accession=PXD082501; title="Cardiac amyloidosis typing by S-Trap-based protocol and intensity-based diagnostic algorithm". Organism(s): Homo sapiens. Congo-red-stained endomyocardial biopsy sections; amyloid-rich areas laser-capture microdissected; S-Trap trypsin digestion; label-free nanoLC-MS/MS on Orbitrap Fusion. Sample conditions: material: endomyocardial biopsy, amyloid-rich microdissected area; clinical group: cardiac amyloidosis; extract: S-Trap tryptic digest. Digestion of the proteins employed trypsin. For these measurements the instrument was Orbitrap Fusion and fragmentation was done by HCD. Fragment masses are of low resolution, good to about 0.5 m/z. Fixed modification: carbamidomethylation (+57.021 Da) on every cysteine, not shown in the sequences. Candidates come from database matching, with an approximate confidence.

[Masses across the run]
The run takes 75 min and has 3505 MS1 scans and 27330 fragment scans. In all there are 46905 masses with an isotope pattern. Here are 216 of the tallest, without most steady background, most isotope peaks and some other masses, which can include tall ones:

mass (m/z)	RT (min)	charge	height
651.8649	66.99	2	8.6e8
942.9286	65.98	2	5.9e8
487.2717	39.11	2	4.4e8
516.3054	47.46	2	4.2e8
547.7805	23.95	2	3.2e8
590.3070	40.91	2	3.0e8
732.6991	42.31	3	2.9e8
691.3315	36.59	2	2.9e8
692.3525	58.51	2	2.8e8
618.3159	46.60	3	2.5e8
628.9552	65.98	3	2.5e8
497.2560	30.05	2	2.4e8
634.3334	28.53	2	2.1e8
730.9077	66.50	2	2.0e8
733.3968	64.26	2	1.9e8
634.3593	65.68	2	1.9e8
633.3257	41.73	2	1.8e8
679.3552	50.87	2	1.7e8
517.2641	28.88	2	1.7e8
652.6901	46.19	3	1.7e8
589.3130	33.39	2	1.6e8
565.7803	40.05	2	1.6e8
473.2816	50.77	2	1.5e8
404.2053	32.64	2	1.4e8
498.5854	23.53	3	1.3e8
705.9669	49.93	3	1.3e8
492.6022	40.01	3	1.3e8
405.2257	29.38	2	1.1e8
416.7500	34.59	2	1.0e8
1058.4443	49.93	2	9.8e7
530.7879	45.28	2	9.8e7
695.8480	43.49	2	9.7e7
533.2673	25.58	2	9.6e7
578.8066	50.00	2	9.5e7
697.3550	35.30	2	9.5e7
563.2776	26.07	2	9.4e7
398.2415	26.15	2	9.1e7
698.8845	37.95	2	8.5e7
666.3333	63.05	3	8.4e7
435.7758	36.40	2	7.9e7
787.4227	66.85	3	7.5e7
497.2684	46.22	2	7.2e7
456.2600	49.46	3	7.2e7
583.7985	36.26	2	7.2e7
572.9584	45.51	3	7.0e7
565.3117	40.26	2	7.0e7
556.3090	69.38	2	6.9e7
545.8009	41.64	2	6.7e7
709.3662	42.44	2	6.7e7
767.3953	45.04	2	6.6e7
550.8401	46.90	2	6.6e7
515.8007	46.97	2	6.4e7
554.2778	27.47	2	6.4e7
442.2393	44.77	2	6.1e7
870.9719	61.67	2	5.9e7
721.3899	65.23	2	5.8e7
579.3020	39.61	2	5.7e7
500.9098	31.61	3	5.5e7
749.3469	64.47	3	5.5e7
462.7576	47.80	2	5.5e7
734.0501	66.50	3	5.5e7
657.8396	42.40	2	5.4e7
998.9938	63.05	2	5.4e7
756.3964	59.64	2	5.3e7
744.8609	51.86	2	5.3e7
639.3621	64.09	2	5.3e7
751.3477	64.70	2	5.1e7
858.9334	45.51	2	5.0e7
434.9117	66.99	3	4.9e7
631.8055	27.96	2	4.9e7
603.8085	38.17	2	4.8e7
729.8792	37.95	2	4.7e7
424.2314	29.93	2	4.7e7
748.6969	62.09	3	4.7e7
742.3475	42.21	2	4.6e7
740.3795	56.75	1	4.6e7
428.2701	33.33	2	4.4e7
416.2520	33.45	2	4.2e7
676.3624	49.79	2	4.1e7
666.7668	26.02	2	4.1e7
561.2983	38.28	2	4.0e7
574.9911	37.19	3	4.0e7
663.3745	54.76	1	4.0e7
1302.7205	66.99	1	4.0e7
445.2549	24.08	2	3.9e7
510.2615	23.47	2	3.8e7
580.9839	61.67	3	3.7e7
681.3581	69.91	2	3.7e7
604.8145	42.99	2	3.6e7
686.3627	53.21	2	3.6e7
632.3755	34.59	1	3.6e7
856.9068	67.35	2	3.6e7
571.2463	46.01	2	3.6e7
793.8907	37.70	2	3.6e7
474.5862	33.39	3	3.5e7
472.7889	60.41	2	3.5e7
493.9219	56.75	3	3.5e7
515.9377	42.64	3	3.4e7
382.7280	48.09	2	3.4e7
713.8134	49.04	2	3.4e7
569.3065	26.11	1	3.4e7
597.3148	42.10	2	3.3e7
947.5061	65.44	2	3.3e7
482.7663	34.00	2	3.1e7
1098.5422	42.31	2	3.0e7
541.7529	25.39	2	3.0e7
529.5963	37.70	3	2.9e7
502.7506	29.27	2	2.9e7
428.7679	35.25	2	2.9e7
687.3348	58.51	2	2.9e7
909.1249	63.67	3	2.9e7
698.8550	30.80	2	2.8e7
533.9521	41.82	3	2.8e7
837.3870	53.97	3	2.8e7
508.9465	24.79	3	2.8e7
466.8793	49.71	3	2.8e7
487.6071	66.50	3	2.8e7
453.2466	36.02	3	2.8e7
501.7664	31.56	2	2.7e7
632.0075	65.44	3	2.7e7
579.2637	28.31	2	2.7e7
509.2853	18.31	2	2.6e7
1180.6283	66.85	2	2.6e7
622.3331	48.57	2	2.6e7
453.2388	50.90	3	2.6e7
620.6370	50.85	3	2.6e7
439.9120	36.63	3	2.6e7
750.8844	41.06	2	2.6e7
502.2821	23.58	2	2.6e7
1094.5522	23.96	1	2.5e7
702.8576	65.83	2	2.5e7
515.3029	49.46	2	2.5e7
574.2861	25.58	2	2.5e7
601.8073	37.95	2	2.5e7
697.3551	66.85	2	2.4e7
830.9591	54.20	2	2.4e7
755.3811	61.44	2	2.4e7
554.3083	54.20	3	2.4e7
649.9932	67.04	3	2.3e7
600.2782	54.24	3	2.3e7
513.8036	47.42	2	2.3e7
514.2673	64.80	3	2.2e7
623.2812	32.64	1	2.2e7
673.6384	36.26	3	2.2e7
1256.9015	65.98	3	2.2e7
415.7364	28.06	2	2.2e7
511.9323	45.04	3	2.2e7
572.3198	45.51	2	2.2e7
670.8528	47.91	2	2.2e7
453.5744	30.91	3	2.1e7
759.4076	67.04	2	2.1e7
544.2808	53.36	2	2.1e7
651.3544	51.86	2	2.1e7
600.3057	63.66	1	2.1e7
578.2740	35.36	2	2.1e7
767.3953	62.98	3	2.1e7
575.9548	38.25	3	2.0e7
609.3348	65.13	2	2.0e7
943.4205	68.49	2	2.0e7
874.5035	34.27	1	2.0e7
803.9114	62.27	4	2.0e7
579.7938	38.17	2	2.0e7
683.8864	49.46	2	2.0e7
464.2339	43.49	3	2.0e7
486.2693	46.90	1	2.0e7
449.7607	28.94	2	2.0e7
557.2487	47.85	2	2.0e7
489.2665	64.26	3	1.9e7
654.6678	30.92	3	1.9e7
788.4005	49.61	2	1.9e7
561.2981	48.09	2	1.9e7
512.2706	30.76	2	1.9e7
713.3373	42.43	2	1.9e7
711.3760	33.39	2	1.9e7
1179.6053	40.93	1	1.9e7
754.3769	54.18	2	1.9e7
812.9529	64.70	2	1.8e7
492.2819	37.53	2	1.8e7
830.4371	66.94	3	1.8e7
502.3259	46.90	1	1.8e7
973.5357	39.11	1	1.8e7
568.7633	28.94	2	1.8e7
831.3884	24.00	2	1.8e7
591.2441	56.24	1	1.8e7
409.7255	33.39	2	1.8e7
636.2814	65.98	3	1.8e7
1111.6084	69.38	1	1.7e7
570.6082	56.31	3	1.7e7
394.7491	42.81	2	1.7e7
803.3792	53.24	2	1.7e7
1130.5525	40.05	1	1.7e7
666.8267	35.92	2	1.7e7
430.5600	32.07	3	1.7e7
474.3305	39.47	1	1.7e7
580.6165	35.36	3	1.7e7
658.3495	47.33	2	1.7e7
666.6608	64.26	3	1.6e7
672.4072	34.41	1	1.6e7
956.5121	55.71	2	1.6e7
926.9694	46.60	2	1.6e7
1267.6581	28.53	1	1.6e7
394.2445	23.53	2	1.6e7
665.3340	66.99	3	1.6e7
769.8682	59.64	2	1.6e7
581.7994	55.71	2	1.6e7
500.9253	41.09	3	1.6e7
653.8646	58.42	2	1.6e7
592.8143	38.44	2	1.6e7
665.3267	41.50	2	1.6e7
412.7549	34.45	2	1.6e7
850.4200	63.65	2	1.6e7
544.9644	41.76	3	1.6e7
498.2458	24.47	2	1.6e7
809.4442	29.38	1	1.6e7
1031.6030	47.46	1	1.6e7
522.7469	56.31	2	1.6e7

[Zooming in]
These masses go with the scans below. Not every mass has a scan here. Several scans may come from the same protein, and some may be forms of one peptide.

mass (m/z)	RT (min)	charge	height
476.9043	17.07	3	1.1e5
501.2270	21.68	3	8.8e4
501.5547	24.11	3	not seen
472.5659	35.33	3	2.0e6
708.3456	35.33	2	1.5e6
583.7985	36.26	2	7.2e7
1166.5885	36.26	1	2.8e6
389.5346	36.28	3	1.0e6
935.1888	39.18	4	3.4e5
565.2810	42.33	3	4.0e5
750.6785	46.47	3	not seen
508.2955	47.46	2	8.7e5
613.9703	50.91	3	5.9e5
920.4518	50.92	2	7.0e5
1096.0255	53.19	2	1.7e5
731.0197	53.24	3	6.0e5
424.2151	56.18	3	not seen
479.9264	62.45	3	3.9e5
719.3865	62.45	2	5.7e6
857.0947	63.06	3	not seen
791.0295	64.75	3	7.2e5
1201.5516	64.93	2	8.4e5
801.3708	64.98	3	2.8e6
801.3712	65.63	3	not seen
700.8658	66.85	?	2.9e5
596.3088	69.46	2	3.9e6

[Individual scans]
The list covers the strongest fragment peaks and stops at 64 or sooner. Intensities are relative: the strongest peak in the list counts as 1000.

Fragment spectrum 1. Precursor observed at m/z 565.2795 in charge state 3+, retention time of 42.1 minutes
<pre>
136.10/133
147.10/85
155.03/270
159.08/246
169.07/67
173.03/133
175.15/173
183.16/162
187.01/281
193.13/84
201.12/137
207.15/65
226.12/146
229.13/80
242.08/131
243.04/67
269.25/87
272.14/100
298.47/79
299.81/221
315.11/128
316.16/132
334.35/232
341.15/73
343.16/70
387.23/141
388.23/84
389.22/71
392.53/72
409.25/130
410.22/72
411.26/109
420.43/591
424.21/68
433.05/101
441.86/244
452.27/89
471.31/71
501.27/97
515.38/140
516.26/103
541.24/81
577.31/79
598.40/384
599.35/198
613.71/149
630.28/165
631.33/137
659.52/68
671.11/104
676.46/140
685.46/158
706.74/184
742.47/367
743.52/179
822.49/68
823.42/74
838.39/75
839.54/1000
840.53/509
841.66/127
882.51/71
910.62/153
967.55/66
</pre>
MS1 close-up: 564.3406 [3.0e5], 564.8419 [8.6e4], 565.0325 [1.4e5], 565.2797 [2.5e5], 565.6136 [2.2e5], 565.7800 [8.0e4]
Ion assignments:
- 175.15: y(1) +R
- 388.23: y(3) +NV
- 501.27: y(4) +L
- 598.40: y(5) +P
- 299.81: y(5)++
- 685.46: y(6) +S
- 343.16: y(6)++
- 742.47: y(7) +G
- 839.54: y(8) +P
- 420.43: y(8)++
- 910.62: y(9) +A
- 967.55: y(10) +G
- 187.01: b(2) +DA
- 316.16: b(3) +E
- 387.23: b(4) +A
- 630.28: b(6) +EN
- 822.49: y(8)-NH3
- 169.07: b(2)-H2O
- 838.39: b(9)-NH3
- 159.08: a(2)
- 599.35: y(5) iso1
- 743.52: y(7) iso1
- 840.53: y(8) iso1
Best hit: DAEAENPGAPGSPLNVR (confident)

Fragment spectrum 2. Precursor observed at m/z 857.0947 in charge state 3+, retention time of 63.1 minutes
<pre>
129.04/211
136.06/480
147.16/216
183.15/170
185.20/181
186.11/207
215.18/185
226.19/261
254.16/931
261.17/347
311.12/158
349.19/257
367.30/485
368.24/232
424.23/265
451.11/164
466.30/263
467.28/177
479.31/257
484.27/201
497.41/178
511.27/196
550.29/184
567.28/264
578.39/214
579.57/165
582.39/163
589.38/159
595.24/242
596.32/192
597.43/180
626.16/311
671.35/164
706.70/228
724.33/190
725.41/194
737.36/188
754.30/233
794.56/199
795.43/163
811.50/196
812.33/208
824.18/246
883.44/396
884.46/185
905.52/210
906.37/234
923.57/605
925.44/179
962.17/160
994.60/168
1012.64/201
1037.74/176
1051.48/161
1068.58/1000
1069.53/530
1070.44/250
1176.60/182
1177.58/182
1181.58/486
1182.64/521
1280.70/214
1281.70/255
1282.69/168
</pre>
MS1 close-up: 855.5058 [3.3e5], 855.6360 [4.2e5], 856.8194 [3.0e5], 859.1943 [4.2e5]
Ion assignments:
- 147.16: y(1) +K
- 261.17: y(3) +GG
- 424.23: y(4) +Y
- 511.27: y(5) +S
- 626.16: y(6) +D
- 754.30: y(7) +Q
- 883.44: y(8) +E
- 1068.58: y(10) +GQ
- 1181.58: y(11) +L
- 1280.70: y(12) +V
- 824.18: y(15)++ +PK(fo)I
- 923.57: y(17)++ +AQ
- 1037.74: y(19)++ +VE
- 186.11: b(2) +QG
- 349.19: b(3) +Y
- 595.24: b(5) +FV
- 724.33: b(6) +E
- 1176.60: b(10)
- 737.36: y(7)-NH3
- 1051.48: y(10)-NH3
- 905.52: b(8)-H2O
- 567.28: a(5)
- 136.06: immonium Y
- 884.46: y(8) iso1
- 1069.53: y(10) iso1
Best hit: QGYFVEAQPK(fo)IVLGQEQDSYGGK (probable)

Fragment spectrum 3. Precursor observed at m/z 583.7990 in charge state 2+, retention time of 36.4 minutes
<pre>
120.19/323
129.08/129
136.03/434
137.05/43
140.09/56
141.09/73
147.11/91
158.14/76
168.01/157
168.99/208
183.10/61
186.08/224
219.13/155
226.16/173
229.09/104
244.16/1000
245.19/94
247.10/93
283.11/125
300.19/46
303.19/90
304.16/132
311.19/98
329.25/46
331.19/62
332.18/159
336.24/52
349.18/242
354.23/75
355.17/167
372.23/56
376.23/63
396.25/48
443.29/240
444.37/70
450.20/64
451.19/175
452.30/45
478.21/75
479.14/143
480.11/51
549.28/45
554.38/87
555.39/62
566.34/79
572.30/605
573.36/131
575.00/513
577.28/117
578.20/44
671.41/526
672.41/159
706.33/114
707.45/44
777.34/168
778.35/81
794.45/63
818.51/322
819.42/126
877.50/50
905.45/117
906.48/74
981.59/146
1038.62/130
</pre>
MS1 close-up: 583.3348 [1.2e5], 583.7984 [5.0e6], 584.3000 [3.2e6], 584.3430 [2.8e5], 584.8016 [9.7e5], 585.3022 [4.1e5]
Compared with scan 2, this peptide measures about 1402.68 Da lighter. The peaks in common include that scan's b(2), b(3) and y(1). Shifted by that mass, divided by the ion's charge: scan 2's y(19)++ to 336.24 (y(6)++ here).
Ion assignments:
- 147.11: y(1) +K
- 244.16: y(2) +P
- 372.23: y(3) +Q
- 443.29: y(4) +A
- 572.30: y(5) +E
- 671.41: y(6) +V
- 336.24: y(6)++
- 818.51: y(7) +F
- 981.59: y(8) +Y
- 1038.62: y(9) +G
- 186.08: b(2) +QG
- 349.18: b(3) +Y
- 129.08: y(1)-H2O
- 226.16: y(2)-H2O
- 354.23: y(3)-H2O
- 355.17: y(3)-NH3
- 554.38: y(5)-H2O
- 168.01: b(2)-H2O
- 331.19: b(3)-H2O
- 332.18: b(3)-NH3
- 478.21: b(4)-H2O
- 479.14: b(4)-NH3
- 577.28: b(5)-H2O
- 706.33: b(6)-H2O
- 777.34: b(7)-H2O
- 905.45: b(8)-H2O
- 158.14: a(2)
- 575.00: p-H2O++
- 120.19: immonium F
- 136.03: immonium Y
- 444.37: y(4) iso1
- 480.11: b(4)-NH3 iso1
- 573.36: y(5) iso1
- 672.41: y(6) iso1
- 819.42: y(7) iso1
Best hit: QGYFVEAQPK (confident)

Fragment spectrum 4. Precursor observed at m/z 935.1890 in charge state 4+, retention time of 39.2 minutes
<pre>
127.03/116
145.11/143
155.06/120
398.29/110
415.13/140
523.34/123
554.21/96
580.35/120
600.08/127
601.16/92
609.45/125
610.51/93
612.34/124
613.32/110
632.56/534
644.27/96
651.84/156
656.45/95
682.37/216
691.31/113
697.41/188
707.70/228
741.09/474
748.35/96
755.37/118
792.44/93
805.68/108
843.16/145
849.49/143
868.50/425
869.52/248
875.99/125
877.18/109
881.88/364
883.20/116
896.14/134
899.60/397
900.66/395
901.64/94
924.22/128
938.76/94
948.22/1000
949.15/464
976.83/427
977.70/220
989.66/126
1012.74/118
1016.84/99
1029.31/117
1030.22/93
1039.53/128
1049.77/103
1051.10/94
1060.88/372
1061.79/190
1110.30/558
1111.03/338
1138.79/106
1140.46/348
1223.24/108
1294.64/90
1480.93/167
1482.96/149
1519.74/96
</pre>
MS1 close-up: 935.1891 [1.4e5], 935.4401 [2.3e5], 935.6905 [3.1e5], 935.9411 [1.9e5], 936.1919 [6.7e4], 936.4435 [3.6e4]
Ion assignments: no assignments
Best hit: not identified

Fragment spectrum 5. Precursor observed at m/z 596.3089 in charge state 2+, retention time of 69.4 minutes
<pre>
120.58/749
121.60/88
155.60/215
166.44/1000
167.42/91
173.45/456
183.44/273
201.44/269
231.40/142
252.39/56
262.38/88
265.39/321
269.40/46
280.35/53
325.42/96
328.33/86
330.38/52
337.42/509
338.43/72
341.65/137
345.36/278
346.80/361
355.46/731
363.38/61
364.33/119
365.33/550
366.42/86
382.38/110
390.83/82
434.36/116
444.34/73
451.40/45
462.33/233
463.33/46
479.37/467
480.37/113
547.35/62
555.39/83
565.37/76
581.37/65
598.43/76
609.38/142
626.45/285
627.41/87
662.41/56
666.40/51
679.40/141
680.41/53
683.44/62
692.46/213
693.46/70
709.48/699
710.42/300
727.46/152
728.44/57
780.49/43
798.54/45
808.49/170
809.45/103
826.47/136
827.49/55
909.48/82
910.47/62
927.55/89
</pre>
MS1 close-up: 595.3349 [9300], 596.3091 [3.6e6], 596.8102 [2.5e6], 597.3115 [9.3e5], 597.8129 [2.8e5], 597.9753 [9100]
Ion assignments:
- 166.44: y(1) +F
- 265.39: y(2) +V
- 201.44: b(2) +EA
- 355.46: b(4) +PG
- 565.37: b(6) +PI
- 679.40: b(7) +N
- 826.47: b(8) +F
- 927.55: b(9) +T
- 183.44: b(2)-H2O
- 280.35: b(3)-H2O
- 337.42: b(4)-H2O
- 434.36: b(5)-H2O
- 662.41: b(7)-NH3
- 808.49: b(8)-H2O
- 173.45: a(2)
- 798.54: a(8)
- 680.41: b(7) iso1
- 809.45: b(8)-H2O iso1
- 827.49: b(8) iso1
Best hit: EAPGPINFTVF (confident)

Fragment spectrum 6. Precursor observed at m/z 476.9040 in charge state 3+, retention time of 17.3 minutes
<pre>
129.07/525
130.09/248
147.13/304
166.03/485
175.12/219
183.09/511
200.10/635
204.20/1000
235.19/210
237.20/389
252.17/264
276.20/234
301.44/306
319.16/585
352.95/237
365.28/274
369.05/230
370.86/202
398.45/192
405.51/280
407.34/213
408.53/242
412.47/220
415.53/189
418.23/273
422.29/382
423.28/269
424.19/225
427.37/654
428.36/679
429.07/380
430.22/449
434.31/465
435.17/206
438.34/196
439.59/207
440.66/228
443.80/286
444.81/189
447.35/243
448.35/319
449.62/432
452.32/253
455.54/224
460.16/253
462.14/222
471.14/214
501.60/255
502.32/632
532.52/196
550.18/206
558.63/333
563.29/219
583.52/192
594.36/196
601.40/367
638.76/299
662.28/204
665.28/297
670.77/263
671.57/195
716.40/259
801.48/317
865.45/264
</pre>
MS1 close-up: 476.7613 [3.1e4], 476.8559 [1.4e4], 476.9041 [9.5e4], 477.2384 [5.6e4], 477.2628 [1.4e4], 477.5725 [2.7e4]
Ion assignments:
- 147.13: y(1) +K
- 204.20: y(2) +G
- 319.16: y(3) +N(deam)
- 594.36: y(5) +M(ox)Q
- 665.28: y(6) +A
- 865.45: y(8) +SI
- 558.63: y(10)++ +NH
- 200.10: b(2) +AQ
- 427.37: b(4) +IN
- 418.23: b(8)++
- 129.07: y(1)-H2O
- 183.09: b(2)-NH3
- 471.14: p-H2O+++
Best hit: AQINHSIAM(ox)QN(deam)GK (confident)

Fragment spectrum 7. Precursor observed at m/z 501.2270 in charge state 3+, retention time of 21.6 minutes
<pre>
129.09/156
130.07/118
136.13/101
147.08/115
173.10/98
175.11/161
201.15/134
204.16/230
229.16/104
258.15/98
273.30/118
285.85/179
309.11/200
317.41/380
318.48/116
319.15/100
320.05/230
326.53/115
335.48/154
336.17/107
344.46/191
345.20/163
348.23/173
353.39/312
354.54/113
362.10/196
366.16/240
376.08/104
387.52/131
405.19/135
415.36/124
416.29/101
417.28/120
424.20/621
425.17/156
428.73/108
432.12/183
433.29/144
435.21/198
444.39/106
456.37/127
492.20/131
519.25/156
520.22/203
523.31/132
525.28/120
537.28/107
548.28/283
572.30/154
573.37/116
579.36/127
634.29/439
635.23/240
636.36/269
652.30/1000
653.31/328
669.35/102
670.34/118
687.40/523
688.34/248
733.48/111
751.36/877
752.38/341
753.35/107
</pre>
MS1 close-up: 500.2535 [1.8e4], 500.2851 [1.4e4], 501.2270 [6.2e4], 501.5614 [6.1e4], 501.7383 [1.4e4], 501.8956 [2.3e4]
Ion assignments:
- 147.08: y(1) +K
- 204.16: y(2) +G
- 317.41: y(3) +L
- 579.36: y(5) +M(ox)D
- 636.36: y(6) +G
- 229.16: b(2) +EV
- 366.16: b(3) +H
- 537.28: b(5) +GN
- 652.30: b(6) +D
- 129.09: y(1)-H2O
- 348.23: b(3)-H2O
- 405.19: b(4)-H2O
- 519.25: b(5)-H2O
- 520.22: b(5)-NH3
- 634.29: b(6)-H2O
- 201.15: a(2)
- 751.36: y(7) or b(7)
- 653.31: b(6) iso1
Best hit: EVHGNDVDGM(ox)DLGK (confident)

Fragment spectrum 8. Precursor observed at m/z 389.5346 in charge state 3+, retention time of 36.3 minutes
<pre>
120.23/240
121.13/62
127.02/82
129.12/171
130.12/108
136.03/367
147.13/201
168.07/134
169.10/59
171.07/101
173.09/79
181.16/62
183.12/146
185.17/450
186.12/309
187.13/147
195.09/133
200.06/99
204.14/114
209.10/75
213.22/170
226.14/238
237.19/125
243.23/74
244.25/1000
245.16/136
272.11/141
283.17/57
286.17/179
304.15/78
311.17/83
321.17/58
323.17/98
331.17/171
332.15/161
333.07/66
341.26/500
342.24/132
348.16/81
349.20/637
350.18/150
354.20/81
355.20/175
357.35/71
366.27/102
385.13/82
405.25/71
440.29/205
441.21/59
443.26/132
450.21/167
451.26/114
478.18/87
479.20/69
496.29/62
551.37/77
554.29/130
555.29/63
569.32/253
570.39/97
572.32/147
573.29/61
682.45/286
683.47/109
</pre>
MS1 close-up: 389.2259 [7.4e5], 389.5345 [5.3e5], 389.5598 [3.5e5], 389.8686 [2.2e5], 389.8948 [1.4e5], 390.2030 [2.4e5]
The same neutral mass as scan 3, at another charge and at about the same time. Recurring here: scan 3's b(3), y(1), y(2), y(4) and y(5).
Ion assignments:
- 147.13: y(1) +K
- 244.25: y(2) +P
- 443.26: y(4) +AQ
- 572.32: y(5) +E
- 349.20: b(3) +QGY
- 496.29: b(4) +F
- 129.12: y(1)-H2O
- 226.14: y(2)-H2O
- 355.20: y(3)-NH3
- 168.07: b(2)-H2O
- 331.17: b(3)-H2O
- 478.18: b(4)-H2O
- 321.17: a(3)
- 120.23: immonium F
- 136.03: immonium Y
- 350.18: b(3) iso1
- 573.29: y(5) iso1
Best hit: QGYFVEAQPK (confident)

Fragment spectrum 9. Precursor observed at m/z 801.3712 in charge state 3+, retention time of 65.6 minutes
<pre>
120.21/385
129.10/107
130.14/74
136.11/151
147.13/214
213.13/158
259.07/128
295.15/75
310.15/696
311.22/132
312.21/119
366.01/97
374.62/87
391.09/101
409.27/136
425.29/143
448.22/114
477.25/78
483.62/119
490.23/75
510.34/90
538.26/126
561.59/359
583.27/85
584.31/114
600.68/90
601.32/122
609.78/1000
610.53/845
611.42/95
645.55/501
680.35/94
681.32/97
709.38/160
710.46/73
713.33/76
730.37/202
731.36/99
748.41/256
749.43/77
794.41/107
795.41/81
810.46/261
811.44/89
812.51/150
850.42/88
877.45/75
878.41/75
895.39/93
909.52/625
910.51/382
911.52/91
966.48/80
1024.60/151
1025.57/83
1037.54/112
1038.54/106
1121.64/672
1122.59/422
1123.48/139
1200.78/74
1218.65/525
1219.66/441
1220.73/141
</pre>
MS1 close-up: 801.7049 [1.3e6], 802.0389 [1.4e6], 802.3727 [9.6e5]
Ion assignments:
- 147.13: y(1) +K
- 310.15: y(2) +Y
- 425.29: y(3) +D
- 213.13: y(3)++
- 538.26: y(4) +L
- 709.38: y(6) +GN
- 810.46: y(7) +T
- 909.52: y(8) +V
- 1024.60: y(9) +D
- 1121.64: y(10) +P
- 561.59: y(10)++
- 1218.65: y(11) +P
- 609.78: y(11)++
- 259.07: b(2) +EE
- 601.32: b(5) +VDQ
- 748.41: b(6) +M(ox)
- 895.39: b(7) +F
- 966.48: b(8) +A
- 1037.54: b(9) +A
- 129.10: y(1)-H2O
- 1200.78: y(11)-H2O
- 583.27: b(5)-H2O
- 730.37: b(6)-H2O
- 877.45: b(7)-H2O
- 120.21: immonium F
- 136.11: immonium Y
- 710.46: y(6) iso1
- 731.36: b(6)-H2O iso1
- 749.43: b(6) iso1
- 811.44: y(7) iso1
- 910.51: y(8) iso1
- 1025.57: y(9) iso1
- 1122.59: y(10) iso1
- 1219.66: y(11) iso1
Best hit: EEVDQM(ox)FAAFPPDVTGNLDYK (confident)

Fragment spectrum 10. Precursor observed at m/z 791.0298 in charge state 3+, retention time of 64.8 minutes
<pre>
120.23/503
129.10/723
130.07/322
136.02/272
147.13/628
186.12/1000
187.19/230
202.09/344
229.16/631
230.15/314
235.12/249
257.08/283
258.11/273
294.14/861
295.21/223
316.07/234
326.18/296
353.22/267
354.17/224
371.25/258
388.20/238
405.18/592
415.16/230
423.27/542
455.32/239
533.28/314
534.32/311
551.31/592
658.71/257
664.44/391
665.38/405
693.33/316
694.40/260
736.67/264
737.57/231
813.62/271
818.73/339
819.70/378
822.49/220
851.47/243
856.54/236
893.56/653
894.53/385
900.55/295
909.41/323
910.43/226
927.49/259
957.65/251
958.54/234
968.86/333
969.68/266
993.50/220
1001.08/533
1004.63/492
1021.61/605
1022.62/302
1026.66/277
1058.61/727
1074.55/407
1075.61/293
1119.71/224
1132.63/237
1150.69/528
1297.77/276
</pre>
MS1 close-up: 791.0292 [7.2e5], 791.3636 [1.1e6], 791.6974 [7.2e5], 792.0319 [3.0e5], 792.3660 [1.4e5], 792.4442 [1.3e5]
Ion assignments: no assignments
Best hit: unidentified

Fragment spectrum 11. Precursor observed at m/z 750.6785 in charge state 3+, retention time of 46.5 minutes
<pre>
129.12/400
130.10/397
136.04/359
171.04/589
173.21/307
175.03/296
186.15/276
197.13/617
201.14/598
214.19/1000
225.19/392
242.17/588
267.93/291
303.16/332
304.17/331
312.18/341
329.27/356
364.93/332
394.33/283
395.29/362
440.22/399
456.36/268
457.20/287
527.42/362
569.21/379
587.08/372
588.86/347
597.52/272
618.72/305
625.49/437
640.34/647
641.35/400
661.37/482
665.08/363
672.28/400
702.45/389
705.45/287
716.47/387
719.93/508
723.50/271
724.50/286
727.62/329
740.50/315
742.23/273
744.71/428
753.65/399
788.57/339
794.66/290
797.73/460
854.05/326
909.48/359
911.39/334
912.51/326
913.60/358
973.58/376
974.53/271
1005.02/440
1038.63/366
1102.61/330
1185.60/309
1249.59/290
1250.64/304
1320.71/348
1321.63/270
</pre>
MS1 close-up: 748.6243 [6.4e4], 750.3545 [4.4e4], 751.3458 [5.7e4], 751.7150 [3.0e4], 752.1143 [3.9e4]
Ion assignments:
- 175.03: y(1) +R
- 303.16: y(2) +Q
- 440.22: y(3) +H
- 569.21: y(4) +E
- 640.34: y(5) +A
- 394.33: y(6)++ +M(ox)
- 973.58: y(8) +DA
- 1102.61: y(9) +E
- 1249.59: y(10) +F
- 625.49: y(10)++
- 1320.71: y(11) +A
- 753.65: y(13)++ +GQ
- 911.39: y(16)++ +DLS
- 1005.02: y(18)++ +ST
- 242.17: b(2) +QL
- 329.27: b(3) +S
- 1038.63: b(19)++
- 723.50: b(14)-H2O++
- 214.19: a(2)
- 744.71: p-H2O+++
- 1321.63: y(11) iso1
Best hit: QLSTDLSGQAFEDAM(ox)AEHQR (confident)

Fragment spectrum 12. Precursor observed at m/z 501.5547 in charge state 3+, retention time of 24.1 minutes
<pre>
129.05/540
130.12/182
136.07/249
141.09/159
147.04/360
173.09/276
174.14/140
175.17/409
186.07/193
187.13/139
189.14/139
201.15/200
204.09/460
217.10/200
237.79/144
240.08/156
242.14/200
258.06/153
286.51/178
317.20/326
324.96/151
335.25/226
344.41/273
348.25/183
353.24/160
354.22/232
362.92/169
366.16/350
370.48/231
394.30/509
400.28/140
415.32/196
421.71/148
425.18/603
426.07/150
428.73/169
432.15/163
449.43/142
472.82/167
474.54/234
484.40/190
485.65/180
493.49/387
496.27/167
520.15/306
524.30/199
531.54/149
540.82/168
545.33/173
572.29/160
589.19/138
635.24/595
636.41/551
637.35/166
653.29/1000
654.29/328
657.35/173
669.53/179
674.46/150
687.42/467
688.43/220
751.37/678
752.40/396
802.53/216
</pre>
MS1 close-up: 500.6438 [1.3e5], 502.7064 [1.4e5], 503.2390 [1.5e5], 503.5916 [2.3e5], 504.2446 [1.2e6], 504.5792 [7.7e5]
Against scan 7, this peptide measures about 0.98 Da heavier. Shared peaks include that scan's b(3), y(1), y(2) and y(3).
Ion assignments:
- 147.04: y(1) +K
- 204.09: y(2) +G
- 317.20: y(3) +L
- 432.15: y(4) +D
- 751.37: y(7) +DGM(ox)
- 540.82: y(10)++ +N(deam)DV
- 687.42: y(13)++ +VHG
- 366.16: b(3) +EVH
- 653.29: b(6) +GN(deam)D
- 129.05: y(1)-H2O
- 635.24: b(6)-H2O
- 201.15: a(2)
- 654.29: b(6) iso1
- 752.40: y(7) iso1
Best hit: EVHGN(deam)DVDGM(ox)DLGK (probable)

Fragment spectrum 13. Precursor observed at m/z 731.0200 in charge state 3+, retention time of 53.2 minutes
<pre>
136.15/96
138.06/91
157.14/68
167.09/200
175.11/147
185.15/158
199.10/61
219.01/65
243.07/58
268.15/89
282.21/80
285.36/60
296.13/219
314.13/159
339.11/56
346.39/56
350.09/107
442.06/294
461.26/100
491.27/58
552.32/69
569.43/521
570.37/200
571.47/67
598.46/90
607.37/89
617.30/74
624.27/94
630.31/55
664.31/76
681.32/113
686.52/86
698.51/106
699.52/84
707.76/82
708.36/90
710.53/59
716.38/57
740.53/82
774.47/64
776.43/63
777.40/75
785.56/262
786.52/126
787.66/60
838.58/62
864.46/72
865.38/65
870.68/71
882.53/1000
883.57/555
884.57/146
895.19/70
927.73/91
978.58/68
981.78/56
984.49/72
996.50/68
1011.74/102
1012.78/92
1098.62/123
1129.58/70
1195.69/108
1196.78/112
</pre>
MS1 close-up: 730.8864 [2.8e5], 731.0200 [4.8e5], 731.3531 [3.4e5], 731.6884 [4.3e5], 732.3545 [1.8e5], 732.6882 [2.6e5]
Ion assignments:
- 175.11: y(1) +R
- 569.43: y(5)
- 285.36: y(5)++
- 698.51: y(6) +E
- 785.56: y(7) +S
- 882.53: y(8) +P
- 442.06: y(8)++
- 1011.74: y(9) +E
- 1098.62: y(10) +S
- 1195.69: y(11) +P
- 598.46: y(11)++
- 219.01: b(2) +AM(ox)
- 167.09: b(3)++ +N
- 461.26: b(4) +Q
- 624.27: b(5) +Y
- 681.32: b(6) +G
- 996.50: b(9) +LSD
- 157.14: y(1)-H2O
- 552.32: y(5)-NH3
- 664.31: b(6)-NH3
- 776.43: b(7)-H2O
- 777.40: b(7)-NH3
- 136.15: immonium Y
- 570.37: y(5) iso1
- 786.52: y(7) iso1
- 883.57: y(8) iso1
Best hit: AM(ox)NQYGLSDPSEPSEPIALR (confident)

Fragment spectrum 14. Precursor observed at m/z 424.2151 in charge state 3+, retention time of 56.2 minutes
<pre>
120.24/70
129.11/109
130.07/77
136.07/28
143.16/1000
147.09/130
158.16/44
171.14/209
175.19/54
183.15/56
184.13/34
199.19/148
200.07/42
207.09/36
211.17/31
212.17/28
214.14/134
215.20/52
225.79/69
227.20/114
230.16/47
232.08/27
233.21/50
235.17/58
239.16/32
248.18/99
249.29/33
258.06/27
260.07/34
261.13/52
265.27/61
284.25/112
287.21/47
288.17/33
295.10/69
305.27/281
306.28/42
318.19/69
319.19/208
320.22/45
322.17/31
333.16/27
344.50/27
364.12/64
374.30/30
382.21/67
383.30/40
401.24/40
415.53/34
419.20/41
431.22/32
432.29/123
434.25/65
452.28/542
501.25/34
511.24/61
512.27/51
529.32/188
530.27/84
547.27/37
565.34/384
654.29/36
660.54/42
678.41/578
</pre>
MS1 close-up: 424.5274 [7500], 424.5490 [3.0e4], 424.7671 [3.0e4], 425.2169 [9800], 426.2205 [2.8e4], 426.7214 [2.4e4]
Ion assignments:
- 175.19: y(1) +R
- 232.08: y(2) +G
- 319.19: y(3) +S
- 432.29: y(4) +L
- 322.17: y(6)++ +NP
- 295.10: b(2) +FM(ox)
- 382.21: b(3) +S
- 214.14: y(2)-H2O
- 364.12: b(3)-H2O
- 529.32: y(5) or b(4)
Best hit: FM(ox)SFVNPLSGR (probable)

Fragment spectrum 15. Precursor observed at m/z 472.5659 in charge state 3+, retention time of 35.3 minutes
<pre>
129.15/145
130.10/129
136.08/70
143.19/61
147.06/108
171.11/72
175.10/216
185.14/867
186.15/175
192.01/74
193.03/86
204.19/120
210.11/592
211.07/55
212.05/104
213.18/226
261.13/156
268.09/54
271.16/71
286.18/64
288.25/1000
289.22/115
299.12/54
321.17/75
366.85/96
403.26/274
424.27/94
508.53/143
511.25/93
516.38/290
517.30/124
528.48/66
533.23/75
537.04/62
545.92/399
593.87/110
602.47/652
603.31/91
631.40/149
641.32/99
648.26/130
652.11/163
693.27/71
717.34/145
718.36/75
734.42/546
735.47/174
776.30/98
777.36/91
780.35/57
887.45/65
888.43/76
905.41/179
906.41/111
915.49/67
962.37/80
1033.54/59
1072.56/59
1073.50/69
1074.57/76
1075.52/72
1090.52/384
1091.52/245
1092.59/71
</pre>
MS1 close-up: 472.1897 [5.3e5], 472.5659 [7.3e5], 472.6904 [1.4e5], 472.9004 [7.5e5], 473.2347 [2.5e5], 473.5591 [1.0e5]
Against scan 2, the neutral mass is about 1153.59 Da lighter. The peaks in common include that scan's y(1), y(3), y(4) and y(5).
Ion assignments:
- 147.06: y(1) +K
- 204.19: y(2) +G
- 261.13: y(3) +G
- 424.27: y(4) +Y
- 511.25: y(5) +S
- 648.26: y(6) +D(na)
- 776.30: y(7) +Q
- 1033.54: y(9) +QE
- 1090.52: y(10) +G
- 545.92: y(10)++
- 602.47: y(11)++ +L
- 652.11: y(12)++ +V
- 213.18: b(2) +IV
- 129.15: y(1)-H2O
- 1073.50: y(10)-NH3
- 185.14: a(2)
- 905.41: y(8) or b(8)
- 136.08: immonium Y
- 1091.52: y(10) iso1
Best hit: IVLGQEQDSYGGK plus a sodium ion in place of a proton (+21.982 Da), site not determined (probable)

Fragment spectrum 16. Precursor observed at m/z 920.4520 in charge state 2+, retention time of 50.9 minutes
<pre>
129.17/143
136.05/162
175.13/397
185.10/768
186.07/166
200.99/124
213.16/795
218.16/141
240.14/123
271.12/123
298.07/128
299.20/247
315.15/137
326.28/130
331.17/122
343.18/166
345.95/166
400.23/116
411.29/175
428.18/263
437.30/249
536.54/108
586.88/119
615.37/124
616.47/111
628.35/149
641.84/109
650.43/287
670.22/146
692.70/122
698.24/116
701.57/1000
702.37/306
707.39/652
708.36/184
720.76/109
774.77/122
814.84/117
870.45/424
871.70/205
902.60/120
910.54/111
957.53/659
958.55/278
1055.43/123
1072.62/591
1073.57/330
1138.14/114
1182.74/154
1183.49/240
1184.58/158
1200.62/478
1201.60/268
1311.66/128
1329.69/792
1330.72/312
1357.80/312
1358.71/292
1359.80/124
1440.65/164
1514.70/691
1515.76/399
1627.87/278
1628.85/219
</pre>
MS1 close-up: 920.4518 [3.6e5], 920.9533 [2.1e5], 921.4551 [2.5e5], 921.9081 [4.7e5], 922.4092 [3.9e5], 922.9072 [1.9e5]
Against scan 15, this peptide measures about 424.21 Da heavier. The peaks in common include scan 15's b(2). Shifted by that mass: that scan's y(6) to 1072.62 (y(9) here), y(7) to 1200.62 (y(10) here), y(10) to 1514.70 (y(13) here).
Ion assignments:
- 175.13: y(1) +R
- 437.30: y(3) +FD
- 650.43: y(5) +GK(fo)
- 707.39: y(6) +G
- 870.45: y(7) +Y
- 957.53: y(8) +S
- 1072.62: y(9) +D
- 1200.62: y(10) +Q
- 1329.69: y(11) +E
- 1514.70: y(13) +GQ
- 1627.87: y(14) +L
- 213.16: b(2) +IV
- 326.28: b(3) +L
- 1055.43: y(9)-NH3
- 1183.49: y(10)-NH3
- 1311.66: y(11)-H2O
- 1440.65: y(12)-NH3
- 185.10: a(2)
- 136.05: immonium Y
- 708.36: y(6) iso1
- 958.55: y(8) iso1
- 1073.57: y(9) iso1
- 1184.58: y(10)-NH3 iso1
- 1201.60: y(10) iso1
- 1330.72: y(11) iso1
- 1515.76: y(13) iso1
- 1628.85: y(14) iso1
Best hit: IVLGQEQDSYGGK(fo)FDR (probable)

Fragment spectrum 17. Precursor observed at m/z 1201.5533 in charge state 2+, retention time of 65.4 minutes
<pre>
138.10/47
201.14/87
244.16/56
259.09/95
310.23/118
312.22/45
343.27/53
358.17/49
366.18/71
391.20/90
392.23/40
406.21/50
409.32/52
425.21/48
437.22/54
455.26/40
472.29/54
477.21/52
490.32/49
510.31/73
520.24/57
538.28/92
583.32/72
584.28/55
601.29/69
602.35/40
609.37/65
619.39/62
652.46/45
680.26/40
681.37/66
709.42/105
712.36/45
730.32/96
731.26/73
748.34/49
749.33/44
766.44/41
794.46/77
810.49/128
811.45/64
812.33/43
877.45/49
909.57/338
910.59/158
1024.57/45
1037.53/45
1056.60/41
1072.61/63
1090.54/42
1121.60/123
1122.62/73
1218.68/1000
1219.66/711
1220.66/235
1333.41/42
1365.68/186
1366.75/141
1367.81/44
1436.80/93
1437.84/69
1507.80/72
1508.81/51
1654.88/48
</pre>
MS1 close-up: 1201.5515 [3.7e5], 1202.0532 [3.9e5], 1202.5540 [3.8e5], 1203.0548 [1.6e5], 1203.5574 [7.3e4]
Same neutral mass as scan 9, in a different charge state and at about the same time. Shared peaks include scan 9's y(3), y(4), y(6), y(7), y(8), y(9), y(10) and y(11).
Ion assignments:
- 310.23: y(2) +YK
- 425.21: y(3) +D
- 538.28: y(4) +L
- 652.46: y(5) +N
- 709.42: y(6) +G
- 810.49: y(7) +T
- 909.57: y(8) +V
- 1024.57: y(9) +D
- 1121.60: y(10) +P
- 1218.68: y(11) +P
- 1365.68: y(12) +F
- 1436.80: y(13) +A
- 1507.80: y(14) +A
- 1654.88: y(15) +F
- 1072.61: y(19)++
- 259.09: b(2) +EE
- 358.17: b(3) +V
- 601.29: b(5) +DQ
- 748.34: b(6) +M(ox)
- 1037.53: b(9) +FAA
- 520.24: y(4)-H2O
- 455.26: b(4)-H2O
- 583.32: b(5)-H2O
- 730.32: b(6)-H2O
- 877.45: b(7)-H2O
- 811.45: y(7) iso1
- 910.59: y(8) iso1
- 1122.62: y(10) iso1
- 1219.66: y(11) iso1
- 1366.75: y(12) iso1
- 1437.84: y(13) iso1
- 1508.81: y(14) iso1
Best hit: EEVDQM(ox)FAAFPPDVTGNLDYK (confident)

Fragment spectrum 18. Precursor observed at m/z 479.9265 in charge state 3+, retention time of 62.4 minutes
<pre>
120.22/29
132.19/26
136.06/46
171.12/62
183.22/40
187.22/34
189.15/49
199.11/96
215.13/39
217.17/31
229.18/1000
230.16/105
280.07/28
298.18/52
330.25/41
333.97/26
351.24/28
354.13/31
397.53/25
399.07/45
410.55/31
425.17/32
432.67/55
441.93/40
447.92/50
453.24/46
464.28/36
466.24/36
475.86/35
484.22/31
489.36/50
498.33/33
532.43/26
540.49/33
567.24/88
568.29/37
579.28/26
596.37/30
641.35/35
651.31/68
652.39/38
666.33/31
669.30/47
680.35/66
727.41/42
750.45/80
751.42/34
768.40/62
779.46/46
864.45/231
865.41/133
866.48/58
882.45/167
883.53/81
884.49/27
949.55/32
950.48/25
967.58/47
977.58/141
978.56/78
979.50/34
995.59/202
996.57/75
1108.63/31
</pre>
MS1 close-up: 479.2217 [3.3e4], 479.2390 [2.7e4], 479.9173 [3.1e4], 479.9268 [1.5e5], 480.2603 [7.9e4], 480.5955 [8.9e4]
Ion assignments:
- 132.19: y(1) +L
- 229.18: y(2) +P
- 330.25: y(3) +T
- 217.17: b(2) +ES
- 669.30: b(6)
- 768.40: b(7) +V
- 882.45: b(8) +N
- 441.93: b(8)++
- 995.59: b(9) +L
- 498.33: b(9)++
- 1108.63: b(10) +I
- 199.11: b(2)-H2O
- 298.18: b(3)-H2O
- 651.31: b(6)-H2O
- 864.45: b(8)-H2O
- 977.58: b(9)-H2O
- 189.15: a(2)
- 652.39: b(6)-H2O iso1
- 865.41: b(8)-H2O iso1
- 883.53: b(8) iso1
- 978.56: b(9)-H2O iso1
- 996.57: b(9) iso1
Best hit: ESVTDHVNLITPL (confident)

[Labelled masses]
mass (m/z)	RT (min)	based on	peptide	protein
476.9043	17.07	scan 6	AQINHSIAM(ox)QN(deam)GK	MYOZ2
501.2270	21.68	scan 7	EVHGNDVDGM(ox)DLGK	MYOZ2
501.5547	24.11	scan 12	EVHGN(deam)DVDGM(ox)DLGK	MYOZ2
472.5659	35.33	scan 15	IVLGQEQDSYGGK with a sodium ion in place of a proton (+21.982 Da) (unlocalised)	APCS
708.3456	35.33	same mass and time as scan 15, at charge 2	IVLGQEQDSYGGK + a sodium ion in place of a proton (+21.982 Da) (site open)	APCS
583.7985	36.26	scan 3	QGYFVEAQPK	APCS
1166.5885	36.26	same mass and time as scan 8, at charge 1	QGYFVEAQPK	APCS
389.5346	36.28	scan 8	QGYFVEAQPK	APCS
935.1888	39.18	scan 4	unknown	-
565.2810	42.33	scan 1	DAEAENPGAPGSPLNVR	MYOM3
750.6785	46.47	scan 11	QLSTDLSGQAFEDAM(ox)AEHQR	MYOM3
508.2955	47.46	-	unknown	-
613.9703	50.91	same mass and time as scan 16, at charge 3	IVLGQEQDSYGGK(fo)FDR	APCS
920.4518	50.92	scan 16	IVLGQEQDSYGGK(fo)FDR	APCS
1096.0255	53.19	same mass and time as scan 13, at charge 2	AM(ox)NQYGLSDPSEPSEPIALR	MYOM3
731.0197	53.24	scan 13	AM(ox)NQYGLSDPSEPSEPIALR	MYOM3
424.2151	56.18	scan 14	FM(ox)SFVNPLSGR	MYOZ2
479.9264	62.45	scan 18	ESVTDHVNLITPL	APCS
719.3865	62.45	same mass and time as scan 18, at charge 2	ESVTDHVNLITPL	APCS
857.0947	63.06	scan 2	QGYFVEAQPK(fo)IVLGQEQDSYGGK	APCS
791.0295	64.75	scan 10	unknown	-
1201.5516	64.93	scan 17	EEVDQM(ox)FAAFPPDVTGNLDYK	MYL2
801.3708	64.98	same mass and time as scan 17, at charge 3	EEVDQM(ox)FAAFPPDVTGNLDYK	MYL2
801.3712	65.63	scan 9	EEVDQM(ox)FAAFPPDVTGNLDYK	MYL2
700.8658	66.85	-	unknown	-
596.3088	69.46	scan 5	EAPGPINFTVF	MYL2 (or a close relative)

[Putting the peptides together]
- Scans 1, 11 and 13: 3 peptides of Myomesin-3 (MYOM3, Q5VTT5). These scans cover residues 364-380, 577-596 and 1303-1322 of its 1437 residues.
- Scans 2, 3, 8, 15, 16 and 18: 5 peptides of Serum amyloid P-component (APCS, P02743). These scans cover residues 33-45 and 140-165 of its 223 residues.
- Scans 5, 9 and 17: 2 peptides of Myosin regulatory light chain 2, ventricular/cardiac muscle isoform (MYL2, P10916). These scans cover residues 72-82 and 133-153 of its 166 residues. 1 of the peptides could also come from a close relative.
- Scans 6, 7, 12 and 14: 3 peptides of Myozenin-2 (MYOZ2, Q9NPC6). These scans cover residues 21-34, 79-91 and 219-229 of its 264 residues.